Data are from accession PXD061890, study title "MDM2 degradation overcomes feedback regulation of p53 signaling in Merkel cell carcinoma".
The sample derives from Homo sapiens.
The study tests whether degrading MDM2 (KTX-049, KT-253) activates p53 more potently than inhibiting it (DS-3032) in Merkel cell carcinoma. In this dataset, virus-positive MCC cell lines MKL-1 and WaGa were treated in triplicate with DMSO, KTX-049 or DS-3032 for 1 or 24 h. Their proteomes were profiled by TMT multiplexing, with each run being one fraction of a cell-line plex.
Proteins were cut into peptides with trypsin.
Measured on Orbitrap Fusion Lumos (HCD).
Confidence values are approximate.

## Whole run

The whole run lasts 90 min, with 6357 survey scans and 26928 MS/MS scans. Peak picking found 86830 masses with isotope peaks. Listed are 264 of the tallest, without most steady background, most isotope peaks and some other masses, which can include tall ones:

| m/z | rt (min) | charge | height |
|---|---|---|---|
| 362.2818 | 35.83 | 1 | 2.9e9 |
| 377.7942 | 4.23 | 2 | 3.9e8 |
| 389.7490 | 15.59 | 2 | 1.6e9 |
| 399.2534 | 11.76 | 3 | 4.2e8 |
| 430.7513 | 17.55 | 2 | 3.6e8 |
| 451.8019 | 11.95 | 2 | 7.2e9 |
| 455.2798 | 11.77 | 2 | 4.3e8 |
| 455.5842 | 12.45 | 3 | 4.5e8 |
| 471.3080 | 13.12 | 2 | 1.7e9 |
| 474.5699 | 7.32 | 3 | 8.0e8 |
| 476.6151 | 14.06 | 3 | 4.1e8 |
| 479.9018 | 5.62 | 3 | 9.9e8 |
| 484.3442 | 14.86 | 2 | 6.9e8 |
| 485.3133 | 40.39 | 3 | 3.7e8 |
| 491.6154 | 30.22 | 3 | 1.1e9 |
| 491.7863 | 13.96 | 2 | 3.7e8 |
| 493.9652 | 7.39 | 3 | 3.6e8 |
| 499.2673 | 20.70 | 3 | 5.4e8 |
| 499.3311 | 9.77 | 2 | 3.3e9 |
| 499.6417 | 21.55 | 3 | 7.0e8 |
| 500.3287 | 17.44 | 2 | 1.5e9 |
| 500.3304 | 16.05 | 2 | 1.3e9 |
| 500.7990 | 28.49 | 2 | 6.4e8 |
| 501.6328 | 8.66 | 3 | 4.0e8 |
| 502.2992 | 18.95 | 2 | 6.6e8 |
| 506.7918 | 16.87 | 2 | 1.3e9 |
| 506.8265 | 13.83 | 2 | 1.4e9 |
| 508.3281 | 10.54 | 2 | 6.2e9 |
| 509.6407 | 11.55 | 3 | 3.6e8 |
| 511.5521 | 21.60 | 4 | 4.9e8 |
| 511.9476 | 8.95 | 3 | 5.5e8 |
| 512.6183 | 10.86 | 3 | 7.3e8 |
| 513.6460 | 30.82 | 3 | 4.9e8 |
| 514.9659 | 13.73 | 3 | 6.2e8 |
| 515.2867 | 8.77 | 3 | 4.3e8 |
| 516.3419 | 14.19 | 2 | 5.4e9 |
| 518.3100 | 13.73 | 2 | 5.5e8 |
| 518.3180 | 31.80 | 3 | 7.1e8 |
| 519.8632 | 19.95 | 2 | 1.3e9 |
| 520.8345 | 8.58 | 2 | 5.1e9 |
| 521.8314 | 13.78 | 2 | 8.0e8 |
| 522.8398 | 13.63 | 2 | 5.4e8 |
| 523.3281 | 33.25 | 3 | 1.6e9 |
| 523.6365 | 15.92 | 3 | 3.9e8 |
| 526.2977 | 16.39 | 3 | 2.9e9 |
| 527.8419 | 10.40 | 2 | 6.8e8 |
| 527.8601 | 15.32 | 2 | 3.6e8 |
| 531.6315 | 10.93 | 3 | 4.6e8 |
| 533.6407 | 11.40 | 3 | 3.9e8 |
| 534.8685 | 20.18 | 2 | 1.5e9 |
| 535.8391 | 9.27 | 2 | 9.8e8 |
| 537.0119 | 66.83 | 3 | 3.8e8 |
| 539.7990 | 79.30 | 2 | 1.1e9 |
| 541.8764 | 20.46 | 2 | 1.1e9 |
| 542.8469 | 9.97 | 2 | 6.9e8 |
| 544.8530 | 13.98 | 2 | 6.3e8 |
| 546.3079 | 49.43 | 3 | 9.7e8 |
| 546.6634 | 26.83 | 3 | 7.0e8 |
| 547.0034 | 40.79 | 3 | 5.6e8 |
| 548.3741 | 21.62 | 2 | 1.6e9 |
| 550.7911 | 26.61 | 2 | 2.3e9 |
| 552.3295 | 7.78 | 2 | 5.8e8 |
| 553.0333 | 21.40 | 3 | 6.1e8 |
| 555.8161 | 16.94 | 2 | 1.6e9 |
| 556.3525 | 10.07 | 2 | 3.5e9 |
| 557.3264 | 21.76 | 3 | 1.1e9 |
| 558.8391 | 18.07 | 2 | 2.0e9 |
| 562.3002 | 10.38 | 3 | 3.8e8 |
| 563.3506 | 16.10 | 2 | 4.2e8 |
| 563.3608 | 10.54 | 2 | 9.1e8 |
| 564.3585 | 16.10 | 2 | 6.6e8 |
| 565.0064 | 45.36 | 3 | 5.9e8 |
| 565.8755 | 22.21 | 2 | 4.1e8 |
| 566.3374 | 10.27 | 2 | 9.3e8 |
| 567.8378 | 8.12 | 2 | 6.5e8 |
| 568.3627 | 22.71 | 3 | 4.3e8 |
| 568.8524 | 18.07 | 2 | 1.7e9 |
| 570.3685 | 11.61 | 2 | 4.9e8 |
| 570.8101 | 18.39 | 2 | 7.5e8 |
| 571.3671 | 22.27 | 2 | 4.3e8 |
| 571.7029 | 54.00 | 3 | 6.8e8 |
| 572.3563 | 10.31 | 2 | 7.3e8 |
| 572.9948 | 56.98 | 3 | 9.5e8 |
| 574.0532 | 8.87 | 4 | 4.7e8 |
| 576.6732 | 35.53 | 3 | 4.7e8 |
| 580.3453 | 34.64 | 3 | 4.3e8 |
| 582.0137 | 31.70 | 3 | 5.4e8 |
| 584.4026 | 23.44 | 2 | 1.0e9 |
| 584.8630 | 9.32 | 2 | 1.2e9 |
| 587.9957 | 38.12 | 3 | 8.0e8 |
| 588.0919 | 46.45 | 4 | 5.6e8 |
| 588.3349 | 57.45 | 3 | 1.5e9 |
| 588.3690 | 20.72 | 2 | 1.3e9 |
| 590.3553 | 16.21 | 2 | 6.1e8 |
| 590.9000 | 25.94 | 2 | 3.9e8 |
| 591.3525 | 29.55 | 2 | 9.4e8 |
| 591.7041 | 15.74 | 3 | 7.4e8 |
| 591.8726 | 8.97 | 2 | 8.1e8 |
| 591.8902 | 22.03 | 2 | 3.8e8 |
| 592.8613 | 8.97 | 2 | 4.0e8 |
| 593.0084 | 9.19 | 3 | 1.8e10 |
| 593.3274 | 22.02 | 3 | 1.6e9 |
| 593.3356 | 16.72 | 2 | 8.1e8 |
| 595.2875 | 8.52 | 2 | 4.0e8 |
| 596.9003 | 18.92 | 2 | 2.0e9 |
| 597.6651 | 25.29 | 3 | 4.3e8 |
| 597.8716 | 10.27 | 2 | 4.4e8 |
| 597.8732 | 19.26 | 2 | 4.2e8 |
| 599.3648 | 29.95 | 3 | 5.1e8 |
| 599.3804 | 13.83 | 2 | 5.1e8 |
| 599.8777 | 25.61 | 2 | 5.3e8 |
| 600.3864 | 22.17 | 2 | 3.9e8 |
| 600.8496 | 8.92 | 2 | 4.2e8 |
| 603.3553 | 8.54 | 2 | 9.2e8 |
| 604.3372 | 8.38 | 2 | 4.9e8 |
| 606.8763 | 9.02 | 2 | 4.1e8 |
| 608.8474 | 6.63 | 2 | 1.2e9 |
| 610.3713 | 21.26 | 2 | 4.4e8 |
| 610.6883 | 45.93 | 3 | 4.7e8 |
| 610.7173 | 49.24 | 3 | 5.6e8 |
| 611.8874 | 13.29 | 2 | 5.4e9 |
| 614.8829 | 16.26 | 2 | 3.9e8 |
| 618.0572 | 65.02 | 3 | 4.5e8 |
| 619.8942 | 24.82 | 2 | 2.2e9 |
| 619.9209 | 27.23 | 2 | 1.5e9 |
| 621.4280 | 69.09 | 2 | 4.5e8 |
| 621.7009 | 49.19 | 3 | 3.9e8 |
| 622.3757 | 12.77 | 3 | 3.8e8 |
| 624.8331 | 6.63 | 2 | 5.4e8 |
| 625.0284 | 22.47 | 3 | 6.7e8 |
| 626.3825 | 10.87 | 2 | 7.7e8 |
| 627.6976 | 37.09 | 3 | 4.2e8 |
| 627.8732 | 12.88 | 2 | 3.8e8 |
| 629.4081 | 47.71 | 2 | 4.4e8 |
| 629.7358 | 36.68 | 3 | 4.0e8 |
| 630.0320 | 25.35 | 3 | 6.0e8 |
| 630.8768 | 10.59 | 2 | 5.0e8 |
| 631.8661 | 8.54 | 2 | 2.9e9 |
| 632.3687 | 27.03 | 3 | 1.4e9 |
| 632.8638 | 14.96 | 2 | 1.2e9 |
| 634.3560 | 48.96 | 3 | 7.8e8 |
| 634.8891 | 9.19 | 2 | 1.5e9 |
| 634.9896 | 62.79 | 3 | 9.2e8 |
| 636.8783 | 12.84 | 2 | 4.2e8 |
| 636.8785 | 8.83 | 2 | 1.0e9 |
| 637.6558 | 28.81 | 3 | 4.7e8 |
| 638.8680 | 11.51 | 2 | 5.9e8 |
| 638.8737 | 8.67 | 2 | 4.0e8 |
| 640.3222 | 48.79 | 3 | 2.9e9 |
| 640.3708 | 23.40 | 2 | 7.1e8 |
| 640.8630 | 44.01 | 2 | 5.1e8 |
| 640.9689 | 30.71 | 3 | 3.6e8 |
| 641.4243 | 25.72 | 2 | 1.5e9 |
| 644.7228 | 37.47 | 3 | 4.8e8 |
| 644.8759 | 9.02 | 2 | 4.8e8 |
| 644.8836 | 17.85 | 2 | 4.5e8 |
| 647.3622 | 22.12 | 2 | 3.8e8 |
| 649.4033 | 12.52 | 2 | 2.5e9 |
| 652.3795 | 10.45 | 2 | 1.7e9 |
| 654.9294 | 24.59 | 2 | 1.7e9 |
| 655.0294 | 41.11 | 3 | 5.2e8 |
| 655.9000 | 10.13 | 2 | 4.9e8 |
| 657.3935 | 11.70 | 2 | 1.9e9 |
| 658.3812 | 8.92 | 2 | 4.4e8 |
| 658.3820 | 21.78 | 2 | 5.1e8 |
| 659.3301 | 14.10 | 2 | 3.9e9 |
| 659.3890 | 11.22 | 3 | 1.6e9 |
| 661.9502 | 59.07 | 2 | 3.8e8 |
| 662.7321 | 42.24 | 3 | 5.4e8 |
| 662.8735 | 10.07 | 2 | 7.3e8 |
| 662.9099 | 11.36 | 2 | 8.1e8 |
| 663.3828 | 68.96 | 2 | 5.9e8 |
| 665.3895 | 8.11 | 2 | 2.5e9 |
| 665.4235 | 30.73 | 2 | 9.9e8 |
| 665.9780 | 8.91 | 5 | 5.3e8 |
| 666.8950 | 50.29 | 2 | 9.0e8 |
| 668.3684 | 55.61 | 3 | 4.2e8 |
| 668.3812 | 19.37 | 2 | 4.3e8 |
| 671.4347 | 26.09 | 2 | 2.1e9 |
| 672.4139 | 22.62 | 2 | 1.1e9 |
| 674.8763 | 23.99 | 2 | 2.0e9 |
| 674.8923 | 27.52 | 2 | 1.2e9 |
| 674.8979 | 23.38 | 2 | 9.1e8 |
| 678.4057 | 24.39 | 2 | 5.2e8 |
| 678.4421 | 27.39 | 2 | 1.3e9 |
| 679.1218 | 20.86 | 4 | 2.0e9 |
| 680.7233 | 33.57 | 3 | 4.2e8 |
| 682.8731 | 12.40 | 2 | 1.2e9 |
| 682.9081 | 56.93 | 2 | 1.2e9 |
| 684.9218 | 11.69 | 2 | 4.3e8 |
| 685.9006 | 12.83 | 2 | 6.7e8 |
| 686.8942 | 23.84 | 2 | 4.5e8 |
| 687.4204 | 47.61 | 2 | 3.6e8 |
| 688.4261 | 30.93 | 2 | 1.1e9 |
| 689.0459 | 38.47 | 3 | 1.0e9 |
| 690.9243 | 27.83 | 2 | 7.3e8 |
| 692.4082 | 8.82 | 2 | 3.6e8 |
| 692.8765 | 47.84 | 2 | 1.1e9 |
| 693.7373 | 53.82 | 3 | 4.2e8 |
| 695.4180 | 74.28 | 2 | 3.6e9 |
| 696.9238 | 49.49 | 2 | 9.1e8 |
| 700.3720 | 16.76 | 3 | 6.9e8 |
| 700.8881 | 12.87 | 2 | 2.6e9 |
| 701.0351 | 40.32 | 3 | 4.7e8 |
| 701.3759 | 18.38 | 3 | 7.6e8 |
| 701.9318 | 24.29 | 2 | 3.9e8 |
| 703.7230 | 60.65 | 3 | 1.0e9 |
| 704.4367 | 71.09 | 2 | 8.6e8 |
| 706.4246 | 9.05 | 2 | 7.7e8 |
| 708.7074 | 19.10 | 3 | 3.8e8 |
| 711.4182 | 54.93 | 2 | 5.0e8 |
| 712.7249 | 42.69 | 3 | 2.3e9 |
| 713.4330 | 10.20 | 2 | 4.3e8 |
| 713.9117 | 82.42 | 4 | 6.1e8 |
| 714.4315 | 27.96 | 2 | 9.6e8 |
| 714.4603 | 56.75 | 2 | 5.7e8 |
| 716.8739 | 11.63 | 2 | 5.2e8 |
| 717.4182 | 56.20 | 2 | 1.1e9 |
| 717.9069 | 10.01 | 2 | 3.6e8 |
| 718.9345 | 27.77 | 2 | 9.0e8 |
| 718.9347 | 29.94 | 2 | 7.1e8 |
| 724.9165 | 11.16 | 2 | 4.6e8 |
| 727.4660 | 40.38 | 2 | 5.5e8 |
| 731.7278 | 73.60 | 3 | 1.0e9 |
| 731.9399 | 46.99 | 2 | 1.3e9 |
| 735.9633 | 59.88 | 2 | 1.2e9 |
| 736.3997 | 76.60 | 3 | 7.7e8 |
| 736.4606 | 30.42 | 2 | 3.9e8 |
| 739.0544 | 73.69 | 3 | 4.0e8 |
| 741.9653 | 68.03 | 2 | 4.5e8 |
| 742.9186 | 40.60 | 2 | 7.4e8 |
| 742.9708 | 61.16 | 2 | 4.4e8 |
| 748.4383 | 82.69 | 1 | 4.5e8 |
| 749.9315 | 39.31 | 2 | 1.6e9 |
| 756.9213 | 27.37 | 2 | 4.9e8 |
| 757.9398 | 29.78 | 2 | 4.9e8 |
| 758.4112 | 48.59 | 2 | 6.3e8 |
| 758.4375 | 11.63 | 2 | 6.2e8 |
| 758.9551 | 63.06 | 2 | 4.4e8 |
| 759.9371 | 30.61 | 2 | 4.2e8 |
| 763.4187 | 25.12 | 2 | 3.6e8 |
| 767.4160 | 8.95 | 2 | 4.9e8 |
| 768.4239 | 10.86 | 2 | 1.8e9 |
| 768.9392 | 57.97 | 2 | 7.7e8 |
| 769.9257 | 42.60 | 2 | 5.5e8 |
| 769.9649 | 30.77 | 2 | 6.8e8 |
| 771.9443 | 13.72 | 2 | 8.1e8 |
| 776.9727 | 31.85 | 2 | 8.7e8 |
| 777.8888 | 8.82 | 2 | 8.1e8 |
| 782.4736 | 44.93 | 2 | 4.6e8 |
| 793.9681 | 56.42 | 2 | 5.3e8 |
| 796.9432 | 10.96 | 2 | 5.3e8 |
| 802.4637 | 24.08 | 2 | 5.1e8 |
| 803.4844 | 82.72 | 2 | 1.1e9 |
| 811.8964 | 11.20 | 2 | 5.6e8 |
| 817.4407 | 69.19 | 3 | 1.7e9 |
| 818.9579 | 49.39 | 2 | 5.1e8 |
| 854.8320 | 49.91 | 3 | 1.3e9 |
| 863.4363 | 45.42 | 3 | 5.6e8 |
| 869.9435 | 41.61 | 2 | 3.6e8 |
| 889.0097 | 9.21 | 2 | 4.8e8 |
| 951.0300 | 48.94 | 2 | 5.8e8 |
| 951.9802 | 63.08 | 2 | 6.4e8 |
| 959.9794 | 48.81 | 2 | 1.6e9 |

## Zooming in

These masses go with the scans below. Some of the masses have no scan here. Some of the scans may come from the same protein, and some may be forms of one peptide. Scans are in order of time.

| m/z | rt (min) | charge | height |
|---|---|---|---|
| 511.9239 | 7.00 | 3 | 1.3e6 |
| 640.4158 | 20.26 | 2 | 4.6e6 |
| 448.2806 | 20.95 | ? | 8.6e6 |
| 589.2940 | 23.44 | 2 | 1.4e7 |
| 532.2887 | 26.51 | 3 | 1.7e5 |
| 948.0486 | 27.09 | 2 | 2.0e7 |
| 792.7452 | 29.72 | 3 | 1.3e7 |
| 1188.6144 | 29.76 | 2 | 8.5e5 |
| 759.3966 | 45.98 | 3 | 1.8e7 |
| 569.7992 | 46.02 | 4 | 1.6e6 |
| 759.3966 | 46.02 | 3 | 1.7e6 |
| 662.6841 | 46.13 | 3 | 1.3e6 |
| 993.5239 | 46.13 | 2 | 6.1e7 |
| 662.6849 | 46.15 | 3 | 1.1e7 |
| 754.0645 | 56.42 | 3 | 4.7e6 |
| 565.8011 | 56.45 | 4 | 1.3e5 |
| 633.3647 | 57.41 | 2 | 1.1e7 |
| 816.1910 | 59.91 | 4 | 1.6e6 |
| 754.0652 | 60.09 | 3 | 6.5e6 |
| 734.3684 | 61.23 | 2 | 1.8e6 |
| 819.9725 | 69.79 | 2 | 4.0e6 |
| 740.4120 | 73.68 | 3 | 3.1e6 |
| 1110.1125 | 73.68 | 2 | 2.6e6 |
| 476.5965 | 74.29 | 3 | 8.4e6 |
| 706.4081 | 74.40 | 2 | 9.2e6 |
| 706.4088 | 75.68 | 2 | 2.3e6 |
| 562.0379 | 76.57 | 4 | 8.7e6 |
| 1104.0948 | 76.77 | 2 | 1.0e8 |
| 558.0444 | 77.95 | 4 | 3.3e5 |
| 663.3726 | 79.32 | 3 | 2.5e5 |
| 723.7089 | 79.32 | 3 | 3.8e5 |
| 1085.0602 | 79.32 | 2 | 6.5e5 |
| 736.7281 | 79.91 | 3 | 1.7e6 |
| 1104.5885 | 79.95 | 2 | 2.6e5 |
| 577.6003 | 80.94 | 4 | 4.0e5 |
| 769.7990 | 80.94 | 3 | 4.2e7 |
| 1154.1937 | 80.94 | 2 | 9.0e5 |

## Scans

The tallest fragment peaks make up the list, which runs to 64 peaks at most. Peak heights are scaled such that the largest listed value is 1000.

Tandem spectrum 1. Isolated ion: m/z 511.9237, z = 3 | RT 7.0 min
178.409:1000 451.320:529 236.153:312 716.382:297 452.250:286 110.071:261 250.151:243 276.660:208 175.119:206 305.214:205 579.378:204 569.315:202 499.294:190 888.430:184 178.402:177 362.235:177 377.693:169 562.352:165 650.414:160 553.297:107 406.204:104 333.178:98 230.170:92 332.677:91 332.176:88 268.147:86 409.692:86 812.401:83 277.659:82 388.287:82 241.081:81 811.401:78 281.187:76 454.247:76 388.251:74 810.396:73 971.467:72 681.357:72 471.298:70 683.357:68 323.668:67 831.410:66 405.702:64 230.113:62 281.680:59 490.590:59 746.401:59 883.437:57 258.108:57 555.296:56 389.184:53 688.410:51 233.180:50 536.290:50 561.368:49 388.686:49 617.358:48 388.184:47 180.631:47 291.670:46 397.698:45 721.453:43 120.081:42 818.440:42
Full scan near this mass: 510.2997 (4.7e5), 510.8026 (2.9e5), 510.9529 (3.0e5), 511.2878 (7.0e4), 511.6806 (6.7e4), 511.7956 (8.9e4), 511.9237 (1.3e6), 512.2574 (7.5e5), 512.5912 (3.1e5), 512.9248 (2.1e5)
ID: [TMTpro]-GHM[Oxidation]GDFGSIHR (very high, 99%)
Assignments:
y6 716.382
immonium H 110.071
b2++ 250.151
y1 175.119
whole tag 305.214
y5 569.315
b2 499.294
y8 888.430
b1 362.235
b5++ 409.692
y9-CH4SO 971.467
a2 471.298
b3++ 323.668
y7 831.410
p-CH4SO+++ 490.590
immonium F 120.081

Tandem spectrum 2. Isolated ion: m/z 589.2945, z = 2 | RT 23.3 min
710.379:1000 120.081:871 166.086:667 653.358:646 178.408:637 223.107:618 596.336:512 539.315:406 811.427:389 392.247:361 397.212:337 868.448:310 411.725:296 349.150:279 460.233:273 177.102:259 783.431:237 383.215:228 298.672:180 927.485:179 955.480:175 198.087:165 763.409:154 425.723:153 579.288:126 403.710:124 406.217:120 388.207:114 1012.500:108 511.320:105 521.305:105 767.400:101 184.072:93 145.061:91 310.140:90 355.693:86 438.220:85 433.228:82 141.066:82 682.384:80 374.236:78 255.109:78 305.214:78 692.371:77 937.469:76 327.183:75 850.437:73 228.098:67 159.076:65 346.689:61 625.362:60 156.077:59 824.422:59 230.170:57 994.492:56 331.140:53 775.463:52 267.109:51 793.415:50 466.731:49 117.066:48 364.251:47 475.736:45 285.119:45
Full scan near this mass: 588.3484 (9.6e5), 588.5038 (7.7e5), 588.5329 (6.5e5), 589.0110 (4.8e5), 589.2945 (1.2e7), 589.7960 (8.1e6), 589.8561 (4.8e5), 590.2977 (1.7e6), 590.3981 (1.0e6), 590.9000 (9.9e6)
ID: [TMTpro]-SFGGGTGSGF (very high, 99%)
Assignments:
b5 710.379
immonium F 120.081
y1 166.086
b4 653.358
y2 223.107
b3 596.336
b2 539.315
b6 811.427
b1 392.247
b7 868.448
y4-H2O 349.150
a6 783.431
a8 927.485
b8 955.480
b9 1012.500
a2 511.320
b2-H2O 521.305
GS internal 145.061
y3 310.140
GT-H2O internal 141.066
a5 682.384
whole tag 305.214
b5-H2O 692.371
b8-H2O 937.469
b7-H2O 850.437
GT internal 159.076
a4 625.362
b9-H2O 994.492
b6-H2O 793.415
GS-CO internal 117.066
a1 364.251

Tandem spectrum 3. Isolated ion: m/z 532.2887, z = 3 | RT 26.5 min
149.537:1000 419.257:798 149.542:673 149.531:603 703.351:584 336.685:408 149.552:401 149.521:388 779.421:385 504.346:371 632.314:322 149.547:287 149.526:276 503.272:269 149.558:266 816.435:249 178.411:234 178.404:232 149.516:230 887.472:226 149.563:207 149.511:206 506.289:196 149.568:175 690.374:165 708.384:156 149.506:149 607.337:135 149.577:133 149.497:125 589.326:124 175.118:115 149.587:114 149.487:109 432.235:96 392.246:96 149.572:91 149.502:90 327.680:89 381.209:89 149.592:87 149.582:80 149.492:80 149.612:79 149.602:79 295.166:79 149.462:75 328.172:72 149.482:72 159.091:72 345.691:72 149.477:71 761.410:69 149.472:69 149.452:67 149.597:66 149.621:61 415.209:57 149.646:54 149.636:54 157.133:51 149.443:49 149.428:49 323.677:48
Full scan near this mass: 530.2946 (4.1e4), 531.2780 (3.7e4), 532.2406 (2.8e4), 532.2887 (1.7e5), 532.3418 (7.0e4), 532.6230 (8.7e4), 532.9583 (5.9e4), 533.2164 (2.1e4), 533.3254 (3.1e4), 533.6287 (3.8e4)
ID: [TMTpro]-SNTTAIAEAWAR (very high, 99%)
Assignments:
y6 703.351
b5 779.421
y5 632.314
y4 503.272
y7 816.435
y8 887.472
b2 506.289
b4-H2O 690.374
b4 708.384
b3 607.337
b3-H2O 589.326
y1 175.118
y3 432.235
b1 392.246
immonium W 159.091
b5-H2O 761.410
y3-NH3 415.209

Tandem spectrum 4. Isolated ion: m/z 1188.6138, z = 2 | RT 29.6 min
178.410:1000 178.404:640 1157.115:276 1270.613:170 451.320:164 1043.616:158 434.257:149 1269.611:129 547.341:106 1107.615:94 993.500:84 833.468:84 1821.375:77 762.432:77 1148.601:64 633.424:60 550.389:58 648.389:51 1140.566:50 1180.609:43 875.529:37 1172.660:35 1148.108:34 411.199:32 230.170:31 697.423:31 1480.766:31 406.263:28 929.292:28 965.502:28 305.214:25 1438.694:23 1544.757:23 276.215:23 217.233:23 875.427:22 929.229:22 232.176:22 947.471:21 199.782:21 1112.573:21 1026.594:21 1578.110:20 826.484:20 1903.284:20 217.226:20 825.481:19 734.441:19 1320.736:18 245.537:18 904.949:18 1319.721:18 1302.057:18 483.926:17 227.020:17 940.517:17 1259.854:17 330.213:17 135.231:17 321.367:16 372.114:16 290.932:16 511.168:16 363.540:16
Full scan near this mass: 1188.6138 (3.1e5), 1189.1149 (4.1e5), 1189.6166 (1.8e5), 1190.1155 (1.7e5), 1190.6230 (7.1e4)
ID: [TMTpro]-EITNAC[Carbamidomethyl]FEPANQM[Oxidation]VK[TMTpro] (very high, 99%)
Assignments:
b8 isotope 1270.613
y1 451.320
y7-CH4SO 1043.616
b1 434.257
b8 1269.611
b2 547.341
y7 1107.615
b6 993.500
b5 833.468
b4 762.432
y3-CH4SO 633.424
y2 550.389
b3 648.389
b7 1140.566
y5-CH4SO 875.529
y8-CH4SO 1172.660
PANQ internal 411.199
y3 697.423
a1 406.263
a6 965.502
whole tag 305.214
a7 1112.573
y4 isotope 826.484
y4 825.481
a4 734.441
y9-CH4SO 1319.721

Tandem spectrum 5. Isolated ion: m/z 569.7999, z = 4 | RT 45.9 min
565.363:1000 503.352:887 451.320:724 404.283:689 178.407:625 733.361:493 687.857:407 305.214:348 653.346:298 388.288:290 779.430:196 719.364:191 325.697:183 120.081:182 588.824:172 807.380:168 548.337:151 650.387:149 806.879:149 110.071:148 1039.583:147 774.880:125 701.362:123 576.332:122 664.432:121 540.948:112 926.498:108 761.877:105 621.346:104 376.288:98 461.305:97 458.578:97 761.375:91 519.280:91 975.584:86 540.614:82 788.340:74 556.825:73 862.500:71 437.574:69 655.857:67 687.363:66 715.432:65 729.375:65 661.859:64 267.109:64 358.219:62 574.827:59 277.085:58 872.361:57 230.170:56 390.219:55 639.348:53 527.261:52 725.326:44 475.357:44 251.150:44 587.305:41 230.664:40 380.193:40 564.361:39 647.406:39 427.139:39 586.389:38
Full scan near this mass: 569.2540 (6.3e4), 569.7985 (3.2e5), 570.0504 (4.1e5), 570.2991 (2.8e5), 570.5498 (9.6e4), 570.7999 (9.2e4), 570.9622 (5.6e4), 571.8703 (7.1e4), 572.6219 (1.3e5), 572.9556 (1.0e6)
ID: [TMTpro]-VVM[Oxidation]EFLHEC[Carbamidomethyl]M[Oxidation]VNK[TMTpro] (very high, 99%)
Assignments:
y2 565.363
b2 503.352
y1 451.320
b1 404.283
b9++ 733.361
whole tag 305.214
b8++ 653.346
b4 779.430
immonium F 120.081
b7++ 588.824
b10++ isotope 807.380
y2-NH3 548.337
b3 650.387
b10++ 806.879
immonium H 110.071
b6 1039.583
y3 664.432
b5 926.498
a1 376.288
b6-CH4SO 975.584
b5-CH4SO 862.500
b4-CH4SO 715.432
HE internal 267.109
M[Oxidation]E internal 277.085
EFLH internal 527.261
a2 475.357
LH internal 251.150
LHE internal 380.193
y3-NH3 647.406
HEC[Carbamidomethyl] internal 427.139
b3-CH4SO 586.389

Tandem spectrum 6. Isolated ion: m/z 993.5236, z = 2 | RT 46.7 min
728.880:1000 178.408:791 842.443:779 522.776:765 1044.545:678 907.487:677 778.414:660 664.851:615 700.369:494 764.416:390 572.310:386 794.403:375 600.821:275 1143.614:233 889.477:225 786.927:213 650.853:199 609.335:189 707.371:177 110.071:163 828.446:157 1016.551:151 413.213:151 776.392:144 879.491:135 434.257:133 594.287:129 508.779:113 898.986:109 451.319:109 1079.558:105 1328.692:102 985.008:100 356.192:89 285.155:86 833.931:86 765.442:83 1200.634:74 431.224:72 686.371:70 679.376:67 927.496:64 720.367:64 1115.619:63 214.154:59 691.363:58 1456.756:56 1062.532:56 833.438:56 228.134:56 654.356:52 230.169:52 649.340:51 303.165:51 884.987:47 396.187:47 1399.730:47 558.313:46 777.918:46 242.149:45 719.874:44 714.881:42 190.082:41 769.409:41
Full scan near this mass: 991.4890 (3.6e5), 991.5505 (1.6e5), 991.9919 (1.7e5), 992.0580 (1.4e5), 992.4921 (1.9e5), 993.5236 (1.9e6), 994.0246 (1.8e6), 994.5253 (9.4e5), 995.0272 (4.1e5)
ID: [TMTpro]-EC[Carbamidomethyl]ISIHVGQAGVQIGN (very high, 99%)
Assignments:
b11++ 728.880
b13++ 842.443
b6 1044.545
b5 907.487
b12++ 778.414
b9++ 664.851
b10++ 700.369
b4 794.403
b8++ 600.821
b7 1143.614
b5-H2O 889.477
b3 707.371
immonium H 110.071
a6 1016.551
y4-H2O 413.213
b4-H2O 776.392
a5 879.491
b1 434.257
b2 594.287
b14++ 898.986
y11 1079.558
b9 1328.692
p-NH3++ 985.008
VGQA internal 356.192
y3-H2O 285.155
b13-NH3++ 833.931
b8 1200.634
y4 431.224
a3 679.376
b15++ 927.496
b11-NH3++ 720.367
a7 1115.619
QI-CO internal 214.154
b10-H2O++ 691.363
b11 1456.756
y11-NH3 1062.532
b13-H2O++ 833.438
VQ internal 228.134
y3 303.165
b10 1399.730
QI internal 242.149
b11-H2O++ 719.874
y2 190.082
b12-H2O++ 769.409

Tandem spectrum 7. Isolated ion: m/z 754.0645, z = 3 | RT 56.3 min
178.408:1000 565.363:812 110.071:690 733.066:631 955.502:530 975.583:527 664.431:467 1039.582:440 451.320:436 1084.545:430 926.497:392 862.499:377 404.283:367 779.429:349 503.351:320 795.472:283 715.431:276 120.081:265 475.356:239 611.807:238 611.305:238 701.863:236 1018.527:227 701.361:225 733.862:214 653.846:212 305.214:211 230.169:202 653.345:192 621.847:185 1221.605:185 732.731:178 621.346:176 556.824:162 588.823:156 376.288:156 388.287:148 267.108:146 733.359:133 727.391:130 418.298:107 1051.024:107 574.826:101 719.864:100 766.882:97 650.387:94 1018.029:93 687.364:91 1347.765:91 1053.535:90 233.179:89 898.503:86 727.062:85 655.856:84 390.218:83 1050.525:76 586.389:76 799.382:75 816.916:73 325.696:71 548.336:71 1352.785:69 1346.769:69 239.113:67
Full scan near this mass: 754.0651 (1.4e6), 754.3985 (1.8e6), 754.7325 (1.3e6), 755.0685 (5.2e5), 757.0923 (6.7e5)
Relative to scan 5, the neutral mass is about 16.00 Da lighter. The peaks in common include that scan's b5, b6, b7++, b8++, b9++, y1, y2 and y3.
ID: [TMTpro]-VVM[Oxidation]EFLHEC[Carbamidomethyl]MVNK[TMTpro] (very high, 99%)
Assignments:
y2 565.363
immonium H 110.071
y5 955.502
b6-CH4SO 975.583
y3 664.431
b6 1039.582
y1 451.320
y6 1084.545
b5 926.497
b5-CH4SO 862.499
b1 404.283
b4 779.429
b2 503.351
y4 795.472
b4-CH4SO 715.431
immonium F 120.081
a2 475.356
y7++ isotope 611.807
y7++ 611.305
b9++ isotope 733.862
b8++ isotope 653.846
whole tag 305.214
b8++ 653.345
y7 1221.605
p-CH4SO+++ 732.731
b7++ 588.823
a1 376.288
HE internal 267.108
b9++ 733.359
b3 650.387
a5 898.503
b3-CH4SO 586.389
y2-NH3 548.336
HE-CO internal 239.113

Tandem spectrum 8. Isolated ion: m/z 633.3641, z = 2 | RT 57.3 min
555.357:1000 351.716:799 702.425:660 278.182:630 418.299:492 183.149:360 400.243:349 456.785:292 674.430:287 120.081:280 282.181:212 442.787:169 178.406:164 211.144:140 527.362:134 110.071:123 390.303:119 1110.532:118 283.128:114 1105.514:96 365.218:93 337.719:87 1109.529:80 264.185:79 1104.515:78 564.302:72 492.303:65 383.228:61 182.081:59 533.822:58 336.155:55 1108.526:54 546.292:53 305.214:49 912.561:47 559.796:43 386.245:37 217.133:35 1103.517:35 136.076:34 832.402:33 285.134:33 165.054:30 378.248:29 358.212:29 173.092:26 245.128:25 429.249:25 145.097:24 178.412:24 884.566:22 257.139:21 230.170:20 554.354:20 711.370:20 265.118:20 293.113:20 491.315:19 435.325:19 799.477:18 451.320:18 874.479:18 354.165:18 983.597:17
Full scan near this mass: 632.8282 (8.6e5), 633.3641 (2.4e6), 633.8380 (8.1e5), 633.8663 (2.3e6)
ID: [TMTpro]-IHFPLATY (very high, 99%)
Assignments:
b2 555.357
b3 702.425
b1 418.299
PL-CO internal 183.149
b4++ 400.243
b5++ 456.785
a3 674.430
immonium F 120.081
PLA internal 282.181
PL internal 211.144
a2 527.362
immonium H 110.071
a1 390.303
y2 283.128
y5 564.302
b6++ 492.303
PLAT internal 383.228
y1 182.081
b7-H2O++ 533.822
y3-H2O 336.155
y5-H2O 546.292
whole tag 305.214
b5 912.561
FP-CO internal 217.133
immonium Y 136.076
HF internal 285.134
FPL internal 358.212
AT internal 173.092
FP internal 245.128
FPLA internal 429.249
AT-CO internal 145.097
a5 884.566
HF-CO internal 257.139
y6 711.370
y2-H2O 265.118
b4 799.477
y3 354.165
b6 983.597

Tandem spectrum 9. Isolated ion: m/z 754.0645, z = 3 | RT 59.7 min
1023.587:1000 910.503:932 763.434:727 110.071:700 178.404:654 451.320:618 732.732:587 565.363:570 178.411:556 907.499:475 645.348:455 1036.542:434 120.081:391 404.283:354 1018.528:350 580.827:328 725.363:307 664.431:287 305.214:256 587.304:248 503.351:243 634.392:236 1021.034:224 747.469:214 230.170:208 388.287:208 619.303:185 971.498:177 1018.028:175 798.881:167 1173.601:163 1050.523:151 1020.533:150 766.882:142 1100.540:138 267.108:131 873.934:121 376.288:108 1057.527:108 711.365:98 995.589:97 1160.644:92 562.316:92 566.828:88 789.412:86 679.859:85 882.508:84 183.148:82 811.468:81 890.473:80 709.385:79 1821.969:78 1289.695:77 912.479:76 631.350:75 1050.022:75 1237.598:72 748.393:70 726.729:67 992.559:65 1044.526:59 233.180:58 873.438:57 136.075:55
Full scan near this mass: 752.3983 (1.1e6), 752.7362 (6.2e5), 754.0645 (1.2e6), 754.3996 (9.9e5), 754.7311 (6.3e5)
The same precursor as scan 7, but 3 min later. A modification may sit on another residue here, which would move the fragments between the two sites. Recurring here: that scan's b1, b2, y1, y2 and y3.
ID: [TMTpro]-VVMEFLHEC[Carbamidomethyl]M[Oxidation]VNK[TMTpro] (very high, 99%)
Assignments:
b6 1023.587
b5 910.503
b4 763.434
immonium H 110.071
y1 451.320
p-CH4SO+++ 732.732
y2 565.363
y5-CH4SO 907.499
b8++ 645.348
y6-CH4SO 1036.542
immonium F 120.081
b1 404.283
b7++ 580.827
b9++ 725.363
y3 664.431
whole tag 305.214
y7-CH4SO++ 587.304
b2 503.351
b3 634.392
y4-CH4SO 747.469
y7++ 619.303
y5 971.498
b10++ 798.881
y7-CH4SO 1173.601
y6 1100.540
HE internal 267.108
a1 376.288
a6 995.589
b7 1160.644
a5 882.508
y4 811.468
b8 1289.695
y7 1237.598
p-NH3+++ 748.393

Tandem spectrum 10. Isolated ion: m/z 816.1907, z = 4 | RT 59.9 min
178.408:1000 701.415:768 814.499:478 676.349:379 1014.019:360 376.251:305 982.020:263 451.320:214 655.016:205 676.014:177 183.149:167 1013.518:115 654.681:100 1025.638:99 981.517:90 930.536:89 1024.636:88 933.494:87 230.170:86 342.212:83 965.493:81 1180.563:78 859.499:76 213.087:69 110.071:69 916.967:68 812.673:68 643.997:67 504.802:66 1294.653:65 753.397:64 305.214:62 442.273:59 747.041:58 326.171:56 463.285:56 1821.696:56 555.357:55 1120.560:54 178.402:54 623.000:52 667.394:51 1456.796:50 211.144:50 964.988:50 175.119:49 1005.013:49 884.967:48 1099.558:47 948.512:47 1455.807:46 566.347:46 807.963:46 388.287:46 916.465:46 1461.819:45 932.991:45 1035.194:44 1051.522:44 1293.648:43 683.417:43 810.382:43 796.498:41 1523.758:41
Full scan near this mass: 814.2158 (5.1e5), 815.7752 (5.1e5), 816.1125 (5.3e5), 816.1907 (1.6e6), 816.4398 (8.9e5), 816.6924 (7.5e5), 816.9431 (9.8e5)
ID: [TMTpro]-APLDIPIPDPPPK[TMTpro]DDEM[Oxidation]ETDK[TMTpro] (very high, 99%)
Assignments:
b4 701.415
b5 814.499
y12+++ isotope 676.349
b1 376.251
y1 451.320
y12+++ 676.014
y12++ 1013.518
b7 isotope 1025.638
y12-CH4SO++ 981.517
b7 1024.636
y11-CH4SO++ isotope 933.494
y11++ isotope 965.493
y10++ isotope 916.967
whole tag 305.214
PLD internal 326.171
y3 667.394
y11++ 964.988
y12-NH3++ 1005.013
y2 566.347
y10++ 916.465
y11-CH4SO++ 932.991

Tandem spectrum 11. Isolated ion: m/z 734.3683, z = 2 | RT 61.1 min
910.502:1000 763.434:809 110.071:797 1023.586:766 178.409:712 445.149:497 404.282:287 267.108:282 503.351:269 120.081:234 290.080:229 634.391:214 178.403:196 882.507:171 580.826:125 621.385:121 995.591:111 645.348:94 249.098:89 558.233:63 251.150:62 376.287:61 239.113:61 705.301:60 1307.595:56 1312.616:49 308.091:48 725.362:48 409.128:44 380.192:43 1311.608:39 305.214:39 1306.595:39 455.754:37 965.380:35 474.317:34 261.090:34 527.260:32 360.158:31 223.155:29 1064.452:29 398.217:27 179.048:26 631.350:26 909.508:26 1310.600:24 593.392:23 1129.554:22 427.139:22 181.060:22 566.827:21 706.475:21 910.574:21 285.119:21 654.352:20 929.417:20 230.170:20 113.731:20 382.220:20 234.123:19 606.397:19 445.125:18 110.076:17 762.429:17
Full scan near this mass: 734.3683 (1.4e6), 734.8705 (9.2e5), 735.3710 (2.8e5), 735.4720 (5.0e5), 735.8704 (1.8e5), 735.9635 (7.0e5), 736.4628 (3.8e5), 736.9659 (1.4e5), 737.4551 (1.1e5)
Compared with scan 9, the neutral mass is about 792.45 Da lighter. The peaks in common include that scan's b1, b2, b3, b4, b5, b6, b7++ and b8++. Moved by the same mass: that scan's y5 to 179.048 (y1 here), y6 to 308.091 (y2 here), y7 to 445.149 (y3 here).
ID: [TMTpro]-VVMEFLHEC[Carbamidomethyl] (very high, 99%)
Assignments:
b5 910.502
b4 763.434
immonium H 110.071
b6 1023.586
y3 445.149
b1 404.282
HE internal 267.108
b2 503.351
immonium F 120.081
y2-H2O 290.080
b3 634.391
a5 882.507
b7++ 580.826
a6 995.591
b8++ 645.348
HE-H2O internal 249.098
y4 558.233
LH internal 251.150
a1 376.287
HE-CO internal 239.113
y5 705.301
y2 308.091
p-H2O++ 725.362
LHE internal 380.192
whole tag 305.214
y7 965.380
ME internal 261.090
EFLH internal 527.260
VME internal 360.158
LH-CO internal 223.155
y8 1064.452
FLH internal 398.217
y1 179.048
y3-H2O 427.139
a3 606.397

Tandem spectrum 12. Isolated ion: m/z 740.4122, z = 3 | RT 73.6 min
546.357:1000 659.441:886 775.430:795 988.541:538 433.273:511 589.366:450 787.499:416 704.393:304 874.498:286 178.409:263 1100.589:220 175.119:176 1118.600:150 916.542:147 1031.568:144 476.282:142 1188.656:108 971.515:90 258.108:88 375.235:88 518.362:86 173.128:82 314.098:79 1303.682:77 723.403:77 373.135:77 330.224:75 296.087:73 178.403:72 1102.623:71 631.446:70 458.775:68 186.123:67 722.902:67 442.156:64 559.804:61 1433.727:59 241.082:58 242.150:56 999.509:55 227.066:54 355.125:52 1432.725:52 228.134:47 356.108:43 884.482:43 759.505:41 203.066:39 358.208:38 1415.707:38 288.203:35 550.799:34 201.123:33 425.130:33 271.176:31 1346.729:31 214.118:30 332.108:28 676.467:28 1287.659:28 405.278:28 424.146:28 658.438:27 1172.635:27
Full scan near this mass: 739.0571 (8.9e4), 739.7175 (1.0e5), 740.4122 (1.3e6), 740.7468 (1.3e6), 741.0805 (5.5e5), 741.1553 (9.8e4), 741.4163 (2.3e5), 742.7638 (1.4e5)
ID: [TMTpro]-QLLQEDSLNVADLTSLR (very high, 99%)
Assignments:
b2 546.357
b3 659.441
y7 775.430
y9 988.541
b1 433.273
y5 589.366
b4 787.499
y6 704.393
y8 874.498
b7-H2O 1100.589
y1 175.119
b7 1118.600
b5 916.542
b6 1031.568
y4 476.282
y11 1188.656
y9-NH3 971.515
QE internal 258.108
y3 375.235
a2 518.362
SL-CO internal 173.128
EDS-H2O internal 314.098
y12 1303.682
QED internal 373.135
a3 631.446
NV-CO internal 186.123
y13 isotope 1433.727
LQ internal 242.150
QED-H2O internal 355.125
y13 1432.725
LN internal 228.134
a4 759.505
DS internal 203.066
y3-NH3 358.208
y13-NH3 1415.707
y2 288.203
SL internal 201.123
y2-NH3 271.176
NV internal 214.118
EDS internal 332.108
a1 405.278

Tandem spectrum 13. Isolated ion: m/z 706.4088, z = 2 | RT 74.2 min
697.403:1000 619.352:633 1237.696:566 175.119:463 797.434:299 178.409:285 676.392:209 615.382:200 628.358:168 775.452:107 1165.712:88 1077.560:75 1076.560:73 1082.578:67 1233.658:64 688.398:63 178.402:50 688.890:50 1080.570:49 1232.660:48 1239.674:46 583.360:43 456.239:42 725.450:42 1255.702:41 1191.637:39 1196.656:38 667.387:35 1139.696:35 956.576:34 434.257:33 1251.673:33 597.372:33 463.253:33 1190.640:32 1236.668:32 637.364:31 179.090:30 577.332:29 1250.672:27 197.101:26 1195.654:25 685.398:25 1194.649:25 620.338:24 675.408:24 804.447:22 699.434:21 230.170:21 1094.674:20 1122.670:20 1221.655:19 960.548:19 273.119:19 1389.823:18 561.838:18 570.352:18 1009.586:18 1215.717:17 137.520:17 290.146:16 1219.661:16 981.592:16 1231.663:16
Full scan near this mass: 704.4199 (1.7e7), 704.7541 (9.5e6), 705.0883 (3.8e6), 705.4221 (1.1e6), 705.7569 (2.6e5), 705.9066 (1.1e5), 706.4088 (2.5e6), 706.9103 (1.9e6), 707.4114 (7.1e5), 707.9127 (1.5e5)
ID: [TMTpro]-EIIDLVLDR + a sodium ion in place of a proton (+21.982 Da) (site open) (high, 90%)
Assignments:
p-H2O++ 697.403
b8 1237.696
y1 175.119
b4 797.434
y5 615.382
b1 456.239
y8 956.576
y5-H2O 597.372
a7 1094.674
b7 1122.670
y2-NH3 273.119
b6 1009.586
y2 290.146
a6 981.592

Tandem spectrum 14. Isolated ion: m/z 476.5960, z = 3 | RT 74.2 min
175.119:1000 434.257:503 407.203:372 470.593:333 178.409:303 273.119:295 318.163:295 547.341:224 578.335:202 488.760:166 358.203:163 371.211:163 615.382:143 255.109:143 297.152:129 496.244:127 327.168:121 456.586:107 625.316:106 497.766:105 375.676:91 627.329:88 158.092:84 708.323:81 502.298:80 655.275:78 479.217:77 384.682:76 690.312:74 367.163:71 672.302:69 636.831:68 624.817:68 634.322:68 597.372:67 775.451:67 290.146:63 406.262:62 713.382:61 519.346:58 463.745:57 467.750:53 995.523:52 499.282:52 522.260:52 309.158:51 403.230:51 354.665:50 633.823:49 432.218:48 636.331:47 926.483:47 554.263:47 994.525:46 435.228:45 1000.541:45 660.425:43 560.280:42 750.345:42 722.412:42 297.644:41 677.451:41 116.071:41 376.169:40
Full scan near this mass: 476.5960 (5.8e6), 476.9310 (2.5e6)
Compared with scan 13, this peptide measures about 15.96 Da heavier. Shared peaks include scan 13's y1, y2 and y5.
ID: [TMTpro]-EIIDLVLDR with a calcium ion in place of two protons (+37.947 Da); the site is not settled (high, 90%)
Assignments:
y1 175.119
b1 434.257
p-H2O+++ 470.593
y2-NH3 273.119
b2 547.341
y8-H2O++ 488.760
y5 615.382
y8++ 497.766
y6-H2O++ 375.676
y1-NH3 158.092
y4 502.298
ID[Cation:Ca]LV internal 479.217
y6++ 384.682
y5-H2O 597.372
y2 290.146
a1 406.262
a2 519.346
y8 isotope 995.523
y3 403.230
y7-H2O++ 432.218
b5 926.483
y8 994.525
b3 660.425
y6-H2O 750.345
y6-NH3++ 376.169

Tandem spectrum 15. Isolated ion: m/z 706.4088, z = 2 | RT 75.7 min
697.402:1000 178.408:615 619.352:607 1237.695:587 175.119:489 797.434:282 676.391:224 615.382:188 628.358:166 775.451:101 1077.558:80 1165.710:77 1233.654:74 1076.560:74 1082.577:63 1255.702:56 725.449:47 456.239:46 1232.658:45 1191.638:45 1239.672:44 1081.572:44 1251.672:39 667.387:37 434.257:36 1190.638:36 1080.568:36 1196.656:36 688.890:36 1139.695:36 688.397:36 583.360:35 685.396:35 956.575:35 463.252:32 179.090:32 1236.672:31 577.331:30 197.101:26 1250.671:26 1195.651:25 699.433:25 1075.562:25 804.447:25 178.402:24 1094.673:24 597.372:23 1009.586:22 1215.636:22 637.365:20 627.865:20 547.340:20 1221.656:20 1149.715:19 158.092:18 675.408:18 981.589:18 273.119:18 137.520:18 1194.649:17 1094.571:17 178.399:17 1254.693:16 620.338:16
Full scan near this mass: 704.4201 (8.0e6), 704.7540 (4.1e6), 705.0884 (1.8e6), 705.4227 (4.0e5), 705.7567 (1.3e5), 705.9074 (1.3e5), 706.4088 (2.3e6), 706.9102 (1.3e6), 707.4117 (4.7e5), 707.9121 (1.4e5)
The same precursor as scan 13, but 2 min later. A modification may sit on another residue here, which would move the fragments between the two sites. The peaks in common include that scan's b4, b6, b8, y1 and y5.
ID: [TMTpro]-EIIDLVLDR + a sodium ion in place of a proton (+21.982 Da) (site open) (high, 90%)
Assignments:
p-H2O++ 697.402
b8 1237.695
y1 175.119
b4 797.434
y5 615.382
b1 434.257
ID[Cation:Na]LV internal 463.252
y5-H2O 597.372
b6 1009.586
b2 547.340
y1-NH3 158.092
a6 981.589
y2-NH3 273.119

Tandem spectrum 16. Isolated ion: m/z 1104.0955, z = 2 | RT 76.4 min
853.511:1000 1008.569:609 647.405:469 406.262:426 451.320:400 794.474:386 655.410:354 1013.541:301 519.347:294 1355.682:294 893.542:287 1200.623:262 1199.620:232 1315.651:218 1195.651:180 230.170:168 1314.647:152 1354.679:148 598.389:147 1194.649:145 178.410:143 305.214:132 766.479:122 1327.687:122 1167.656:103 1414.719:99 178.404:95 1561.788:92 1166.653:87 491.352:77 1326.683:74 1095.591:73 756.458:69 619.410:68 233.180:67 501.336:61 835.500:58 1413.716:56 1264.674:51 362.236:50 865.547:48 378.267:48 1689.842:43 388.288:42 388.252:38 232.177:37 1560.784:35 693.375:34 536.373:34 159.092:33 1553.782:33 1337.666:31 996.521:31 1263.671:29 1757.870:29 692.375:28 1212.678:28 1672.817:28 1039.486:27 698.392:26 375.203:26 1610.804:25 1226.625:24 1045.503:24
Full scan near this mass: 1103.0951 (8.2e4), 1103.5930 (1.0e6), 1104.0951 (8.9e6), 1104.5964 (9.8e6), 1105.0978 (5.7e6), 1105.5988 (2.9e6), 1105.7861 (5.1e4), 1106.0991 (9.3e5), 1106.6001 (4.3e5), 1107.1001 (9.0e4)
ID: [TMTpro]-TIQFVDWC[Carbamidomethyl]PTGFK[TMTpro] (very high, 99%)
Assignments:
y5 853.511
b6 1008.569
b3 647.405
b1 406.262
y1 451.320
b4 794.474
y3 655.410
y6 1013.541
b2 519.347
b5 893.542
y7 isotope 1200.623
y7 1199.620
y8 isotope 1315.651
b7 isotope 1195.651
y8 1314.647
b8 1354.679
y2 598.389
b7 1194.649
whole tag 305.214
a4 766.479
a7 isotope 1167.656
a7 1166.653
a2 491.352
a8 1326.683
p-NH3++ 1095.591
y4 756.458
a3 619.410
b2-H2O 501.336
y5-H2O 835.500
y9 1413.716
a5 865.547
a1 378.267
y10 1560.784
immonium W 159.092
y6-NH3 996.521
QFV internal 375.203

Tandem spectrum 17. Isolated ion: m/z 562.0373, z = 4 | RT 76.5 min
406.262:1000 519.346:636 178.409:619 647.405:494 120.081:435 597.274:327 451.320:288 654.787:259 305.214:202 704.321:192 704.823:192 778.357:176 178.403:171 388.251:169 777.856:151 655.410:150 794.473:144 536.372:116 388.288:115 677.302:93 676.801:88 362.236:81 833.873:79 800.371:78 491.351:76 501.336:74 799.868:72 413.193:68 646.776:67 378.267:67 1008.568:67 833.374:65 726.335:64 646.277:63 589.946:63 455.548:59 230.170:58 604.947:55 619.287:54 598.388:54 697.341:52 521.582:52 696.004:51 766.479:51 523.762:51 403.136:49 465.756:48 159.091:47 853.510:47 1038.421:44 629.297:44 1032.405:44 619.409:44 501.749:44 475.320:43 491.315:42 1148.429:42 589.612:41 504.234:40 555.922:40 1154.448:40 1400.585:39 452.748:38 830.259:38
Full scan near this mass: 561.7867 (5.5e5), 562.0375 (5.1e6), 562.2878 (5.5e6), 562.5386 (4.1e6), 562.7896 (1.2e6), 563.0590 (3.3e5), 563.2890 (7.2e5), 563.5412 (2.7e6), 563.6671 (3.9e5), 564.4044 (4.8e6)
ID: no peptide assigned

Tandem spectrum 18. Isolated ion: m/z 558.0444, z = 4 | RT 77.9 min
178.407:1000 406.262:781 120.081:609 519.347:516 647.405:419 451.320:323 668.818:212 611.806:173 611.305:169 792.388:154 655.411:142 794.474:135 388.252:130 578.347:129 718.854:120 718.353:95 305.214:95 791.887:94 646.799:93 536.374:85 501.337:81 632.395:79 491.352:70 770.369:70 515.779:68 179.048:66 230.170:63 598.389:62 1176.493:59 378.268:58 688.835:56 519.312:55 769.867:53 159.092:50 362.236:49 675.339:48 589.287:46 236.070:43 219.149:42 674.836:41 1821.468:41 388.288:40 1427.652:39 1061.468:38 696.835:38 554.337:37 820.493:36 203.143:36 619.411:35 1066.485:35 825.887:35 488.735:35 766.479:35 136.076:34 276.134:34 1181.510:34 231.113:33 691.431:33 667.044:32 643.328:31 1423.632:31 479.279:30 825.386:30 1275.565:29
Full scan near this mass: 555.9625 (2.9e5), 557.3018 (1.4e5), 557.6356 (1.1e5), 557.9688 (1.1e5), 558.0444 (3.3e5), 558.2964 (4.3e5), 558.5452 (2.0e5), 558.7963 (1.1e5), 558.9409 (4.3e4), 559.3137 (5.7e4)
Compared with scan 16, the neutral mass is about 21.97 Da heavier. The peaks in common include that scan's b1, b2, b3, b4, y1, y2 and y3.
ID: [TMTpro]-TIQFVDWC[Carbamidomethyl]PTGFK[TMTpro] with a sodium ion in place of a proton (+21.982 Da) (unlocalised) (high, 90%)
Assignments:
b1 406.262
immonium F 120.081
b2 519.347
b3 647.405
y1 451.320
y8++ 668.818
y10++ isotope 792.388
y3 655.411
b4 794.474
y9++ isotope 718.854
y9++ 718.353
whole tag 305.214
y10++ 791.887
b2-H2O 501.337
a2 491.352
y2 598.389
a1 378.268
immonium W 159.092
a3 619.411
a4 766.479
QF internal 276.134

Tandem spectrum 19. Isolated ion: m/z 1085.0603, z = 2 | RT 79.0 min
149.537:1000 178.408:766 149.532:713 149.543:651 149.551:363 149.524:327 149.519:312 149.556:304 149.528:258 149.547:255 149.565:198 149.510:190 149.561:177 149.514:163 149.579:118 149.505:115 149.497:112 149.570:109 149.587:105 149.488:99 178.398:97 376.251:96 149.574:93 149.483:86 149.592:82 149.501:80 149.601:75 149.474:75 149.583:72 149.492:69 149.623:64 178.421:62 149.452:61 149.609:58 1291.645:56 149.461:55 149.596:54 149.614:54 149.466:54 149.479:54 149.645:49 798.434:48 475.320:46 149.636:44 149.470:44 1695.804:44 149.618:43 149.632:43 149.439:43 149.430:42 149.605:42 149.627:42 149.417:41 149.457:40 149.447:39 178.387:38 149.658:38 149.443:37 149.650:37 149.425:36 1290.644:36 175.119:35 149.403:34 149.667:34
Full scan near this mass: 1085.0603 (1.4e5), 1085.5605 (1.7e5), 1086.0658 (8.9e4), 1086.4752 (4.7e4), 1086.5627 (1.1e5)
ID: [TMTpro]-AVC[Carbamidomethyl]MLSNTTAIAEAWAR (high, 90%)
Assignments:
b1 376.251
y12 isotope 1291.645
y7-H2O 798.434
b2 475.320
y12 1290.644
y1 175.119

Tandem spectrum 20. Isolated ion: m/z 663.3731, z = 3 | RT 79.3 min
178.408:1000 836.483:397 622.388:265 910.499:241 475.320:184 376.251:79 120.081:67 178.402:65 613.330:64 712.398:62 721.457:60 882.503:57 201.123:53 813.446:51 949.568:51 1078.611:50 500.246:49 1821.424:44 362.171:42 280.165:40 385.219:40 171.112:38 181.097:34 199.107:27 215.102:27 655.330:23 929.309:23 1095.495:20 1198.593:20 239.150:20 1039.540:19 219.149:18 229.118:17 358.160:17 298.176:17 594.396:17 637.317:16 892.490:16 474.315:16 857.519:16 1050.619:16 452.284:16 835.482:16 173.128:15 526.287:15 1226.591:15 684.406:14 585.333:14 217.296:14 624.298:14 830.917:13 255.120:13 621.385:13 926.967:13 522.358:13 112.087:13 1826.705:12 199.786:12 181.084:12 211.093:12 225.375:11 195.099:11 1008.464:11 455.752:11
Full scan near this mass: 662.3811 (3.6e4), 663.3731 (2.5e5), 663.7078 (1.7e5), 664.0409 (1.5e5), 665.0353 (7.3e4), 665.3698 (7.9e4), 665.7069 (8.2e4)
ID: [TMTpro]-AVFVDLEPTVIDE[Dehydrated]VR (low, 45%); alternatively [TMTpro]-AVFVDLEPTVID[Dehydrated]EVR (very low, 25%)
Assignments under the best match:
b5 836.483
b3 622.388
y8 910.499
b2 475.320
b1 376.251
immonium F 120.081
y5 613.330
y6 712.398
b4 721.457
TV internal 201.123
y7 813.446
b6 949.568
b7 1078.611
y4 500.246
FVD internal 362.171
PTV-H2O internal 280.165
y3 385.219
PT-CO internal 171.112
PT-H2O internal 181.097
PT internal 199.107
VD internal 215.102
y9 1039.540
DL internal 229.118
DLE internal 358.160
PTV internal 298.176
a3 594.396
PTVIDE[Dehydrated] internal 637.317
y8-H2O 892.490
a7 1050.619
TV-CO internal 173.128
PTVID internal 526.287
immonium R-NH3 112.087
y8++ 455.752

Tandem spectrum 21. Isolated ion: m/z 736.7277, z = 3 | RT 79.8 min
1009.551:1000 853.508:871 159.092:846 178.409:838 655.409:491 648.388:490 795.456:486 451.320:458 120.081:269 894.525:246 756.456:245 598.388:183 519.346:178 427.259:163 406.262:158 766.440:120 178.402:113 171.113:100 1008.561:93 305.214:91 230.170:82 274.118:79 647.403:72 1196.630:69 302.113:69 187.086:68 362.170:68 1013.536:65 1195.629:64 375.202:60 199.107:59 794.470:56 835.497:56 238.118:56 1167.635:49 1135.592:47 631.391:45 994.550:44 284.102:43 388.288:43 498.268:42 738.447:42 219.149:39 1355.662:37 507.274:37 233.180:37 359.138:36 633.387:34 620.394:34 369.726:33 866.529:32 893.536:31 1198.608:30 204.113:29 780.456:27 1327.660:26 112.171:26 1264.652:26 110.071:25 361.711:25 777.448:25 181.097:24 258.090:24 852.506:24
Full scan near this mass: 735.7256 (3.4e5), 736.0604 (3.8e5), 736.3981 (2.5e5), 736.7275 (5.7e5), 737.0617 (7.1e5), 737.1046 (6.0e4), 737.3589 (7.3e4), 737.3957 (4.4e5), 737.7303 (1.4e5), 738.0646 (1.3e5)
Against scan 16, this peptide measures about 0.98 Da heavier. The peaks in common include that scan's b1, b2, y1, y2, y3, y4, y5 and y6. Moved by the same mass: that scan's b3 to 648.388, b4 to 795.456, b5 to 894.525, b6 to 1009.551, b7 to 1195.629.
ID: [TMTpro]-TIQ[Deamidated]FVDWC[Carbamidomethyl]PTGFK[TMTpro] (very high, 99%)
Assignments:
b6 1009.551
y5 853.508
immonium W 159.092
y3 655.409
b3 648.388
b4 795.456
y1 451.320
immonium F 120.081
b5 894.525
y4 756.456
y2 598.388
b2 519.346
y5++ 427.259
b1 406.262
PT-CO internal 171.113
whole tag 305.214
DW-CO internal 274.118
b7 isotope 1196.630
DW internal 302.113
FVD internal 362.170
y6 1013.536
b7 1195.629
PT internal 199.107
y5-H2O 835.497
a7 1167.635
y6-H2O++ 498.268
y4-H2O 738.447
b8 1355.662
y6++ 507.274
C[Carbamidomethyl]PT internal 359.138
a3 620.394
y4-H2O++ 369.726
a5 866.529
a8 1327.660
b4-H2O 777.448
PT-H2O internal 181.097
C[Carbamidomethyl]P internal 258.090

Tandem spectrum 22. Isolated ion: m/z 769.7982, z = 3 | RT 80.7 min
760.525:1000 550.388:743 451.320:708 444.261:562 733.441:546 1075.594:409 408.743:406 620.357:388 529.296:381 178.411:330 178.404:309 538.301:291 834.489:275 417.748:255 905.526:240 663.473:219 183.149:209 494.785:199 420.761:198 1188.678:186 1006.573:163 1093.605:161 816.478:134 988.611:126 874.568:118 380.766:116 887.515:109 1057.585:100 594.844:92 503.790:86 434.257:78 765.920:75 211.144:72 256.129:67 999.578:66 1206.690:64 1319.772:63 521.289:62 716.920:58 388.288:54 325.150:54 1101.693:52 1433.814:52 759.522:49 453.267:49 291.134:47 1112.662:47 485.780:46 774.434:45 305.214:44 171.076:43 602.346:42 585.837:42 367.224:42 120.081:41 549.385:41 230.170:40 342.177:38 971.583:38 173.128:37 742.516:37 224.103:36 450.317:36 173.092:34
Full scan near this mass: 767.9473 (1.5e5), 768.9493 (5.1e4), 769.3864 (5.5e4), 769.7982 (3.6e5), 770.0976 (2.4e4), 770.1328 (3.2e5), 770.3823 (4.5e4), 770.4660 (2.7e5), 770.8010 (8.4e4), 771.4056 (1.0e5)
ID: [TMTpro]-ESVLTATSILNNPIVK[TMTpro] (very high, 99%)
Assignments:
y4 760.525
y2 550.388
y1 451.320
b4 733.441
b8-H2O 1075.594
b3 620.357
b5 834.489
b6 905.526
y3 663.473
PI-CO internal 183.149
b9-H2O 1188.678
b7 1006.573
b8 1093.605
b5-H2O 816.478
y6 988.611
y5 874.568
y4++ 380.766
b6-H2O 887.515
b1 434.257
PI internal 211.144
b9 1206.690
b10 1319.772
b2 521.289
y7 1101.693
b11 1433.814
whole tag 305.214
b3-H2O 602.346
LNN internal 342.177
y6-NH3 971.583
y4-H2O 742.516
TA internal 173.092

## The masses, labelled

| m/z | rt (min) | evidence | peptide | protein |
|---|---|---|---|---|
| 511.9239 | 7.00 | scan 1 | [TMTpro]-GHM[Oxidation]GDFGSIHR | ZNF326 |
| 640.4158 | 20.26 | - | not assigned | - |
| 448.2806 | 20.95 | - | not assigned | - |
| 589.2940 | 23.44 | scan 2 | [TMTpro]-SFGGGTGSGF | TUBA1A (or a close relative) |
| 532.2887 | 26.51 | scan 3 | [TMTpro]-SNTTAIAEAWAR | TUBA1A (or a close relative) |
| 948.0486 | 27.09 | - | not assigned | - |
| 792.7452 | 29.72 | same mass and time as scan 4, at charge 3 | [TMTpro]-EITNAC[Carbamidomethyl]FEPANQM[Oxidation]VK[TMTpro] | TUBA1A (or a close relative) |
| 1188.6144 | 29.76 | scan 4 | [TMTpro]-EITNAC[Carbamidomethyl]FEPANQM[Oxidation]VK[TMTpro] | TUBA1A (or a close relative) |
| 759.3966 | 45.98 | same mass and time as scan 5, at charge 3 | [TMTpro]-VVM[Oxidation]EFLHEC[Carbamidomethyl]M[Oxidation]VNK[TMTpro] | ZNF326 |
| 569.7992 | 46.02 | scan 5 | [TMTpro]-VVM[Oxidation]EFLHEC[Carbamidomethyl]M[Oxidation]VNK[TMTpro] | ZNF326 |
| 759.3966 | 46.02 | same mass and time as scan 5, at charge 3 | [TMTpro]-VVM[Oxidation]EFLHEC[Carbamidomethyl]M[Oxidation]VNK[TMTpro] | ZNF326 |
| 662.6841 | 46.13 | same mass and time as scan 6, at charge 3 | [TMTpro]-EC[Carbamidomethyl]ISIHVGQAGVQIGN | TUBA1A (or a close relative) |
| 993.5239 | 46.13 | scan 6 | [TMTpro]-EC[Carbamidomethyl]ISIHVGQAGVQIGN | TUBA1A (or a close relative) |
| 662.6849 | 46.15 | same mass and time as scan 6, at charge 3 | [TMTpro]-EC[Carbamidomethyl]ISIHVGQAGVQIGN | TUBA1A (or a close relative) |
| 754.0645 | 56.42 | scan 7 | [TMTpro]-VVM[Oxidation]EFLHEC[Carbamidomethyl]MVNK[TMTpro] | ZNF326 |
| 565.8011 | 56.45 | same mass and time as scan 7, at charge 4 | [TMTpro]-VVM[Oxidation]EFLHEC[Carbamidomethyl]MVNK[TMTpro] | ZNF326 |
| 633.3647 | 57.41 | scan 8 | [TMTpro]-IHFPLATY | TUBA1A (or a close relative) |
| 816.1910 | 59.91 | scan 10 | [TMTpro]-APLDIPIPDPPPK[TMTpro]DDEM[Oxidation]ETDK[TMTpro] | PSME2 |
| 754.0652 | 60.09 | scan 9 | [TMTpro]-VVMEFLHEC[Carbamidomethyl]M[Oxidation]VNK[TMTpro] | ZNF326 |
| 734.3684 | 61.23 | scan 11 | [TMTpro]-VVMEFLHEC[Carbamidomethyl] | ZNF326 |
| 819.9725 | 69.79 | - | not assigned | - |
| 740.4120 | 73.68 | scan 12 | [TMTpro]-QLLQEDSLNVADLTSLR | PSME2 |
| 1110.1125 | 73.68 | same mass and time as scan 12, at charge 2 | [TMTpro]-QLLQEDSLNVADLTSLR | PSME2 |
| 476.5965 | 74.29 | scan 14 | [TMTpro]-EIIDLVLDR + a calcium ion in place of two protons (+37.947 Da) (site open) | TUBA1A (or a close relative) |
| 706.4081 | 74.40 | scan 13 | [TMTpro]-EIIDLVLDR with a sodium ion in place of a proton (+21.982 Da); the site is not settled | TUBA1A (or a close relative) |
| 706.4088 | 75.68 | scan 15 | [TMTpro]-EIIDLVLDR, carrying a sodium ion in place of a proton (+21.982 Da) at an undetermined site | TUBA1A (or a close relative) |
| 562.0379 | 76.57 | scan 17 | not assigned | - |
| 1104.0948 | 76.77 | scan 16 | [TMTpro]-TIQFVDWC[Carbamidomethyl]PTGFK[TMTpro] | TUBA1A (or a close relative) |
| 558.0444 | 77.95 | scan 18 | [TMTpro]-TIQFVDWC[Carbamidomethyl]PTGFK[TMTpro] plus a sodium ion in place of a proton (+21.982 Da), site not determined | TUBA1A (or a close relative) |
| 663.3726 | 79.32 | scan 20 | [TMTpro]-AVFVDLEPTVIDE[Dehydrated]VR (only a guess) | TUBA1A (or a close relative), if the peptide is right |
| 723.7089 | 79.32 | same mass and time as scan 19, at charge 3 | [TMTpro]-AVC[Carbamidomethyl]MLSNTTAIAEAWAR | TUBA1A (or a close relative) |
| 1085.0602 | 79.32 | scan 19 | [TMTpro]-AVC[Carbamidomethyl]MLSNTTAIAEAWAR | TUBA1A (or a close relative) |
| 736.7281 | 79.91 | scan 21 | [TMTpro]-TIQ[Deamidated]FVDWC[Carbamidomethyl]PTGFK[TMTpro] | TUBA1A (or a close relative) |
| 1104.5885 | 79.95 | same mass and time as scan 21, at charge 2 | [TMTpro]-TIQ[Deamidated]FVDWC[Carbamidomethyl]PTGFK[TMTpro] | TUBA1A (or a close relative) |
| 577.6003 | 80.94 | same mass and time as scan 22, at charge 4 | [TMTpro]-ESVLTATSILNNPIVK[TMTpro] | ZNF326 |
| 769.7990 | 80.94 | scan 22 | [TMTpro]-ESVLTATSILNNPIVK[TMTpro] | ZNF326 |
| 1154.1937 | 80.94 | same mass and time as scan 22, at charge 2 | [TMTpro]-ESVLTATSILNNPIVK[TMTpro] | ZNF326 |

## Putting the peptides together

- Scans 1, 5, 7, 9, 11 and 22: 4 peptides of DBIRD complex subunit ZNF326 (ZNF326, Q5BKZ1). These scans cover residues 205-215, 352-364 and 444-459 of its 582 residues.
- Scans 2, 3, 4, 6, 8, 13, 14, 15, 16, 18, 19 and 21: 8 peptides of Tubulin alpha-1A chain (TUBA1A, Q71U36). These scans cover residues 3-18, 113-121, 140-149, 265-272, 290-304, 340-352 and 374-390 of its 451 residues. Each could also come from a close relative. Scan 20 may belong here too.
- Scans 10 and 12: 2 peptides of Proteasome activator complex subunit 2 (PSME2, Q9UL46). These scans cover residues 45-82 of its 239 residues.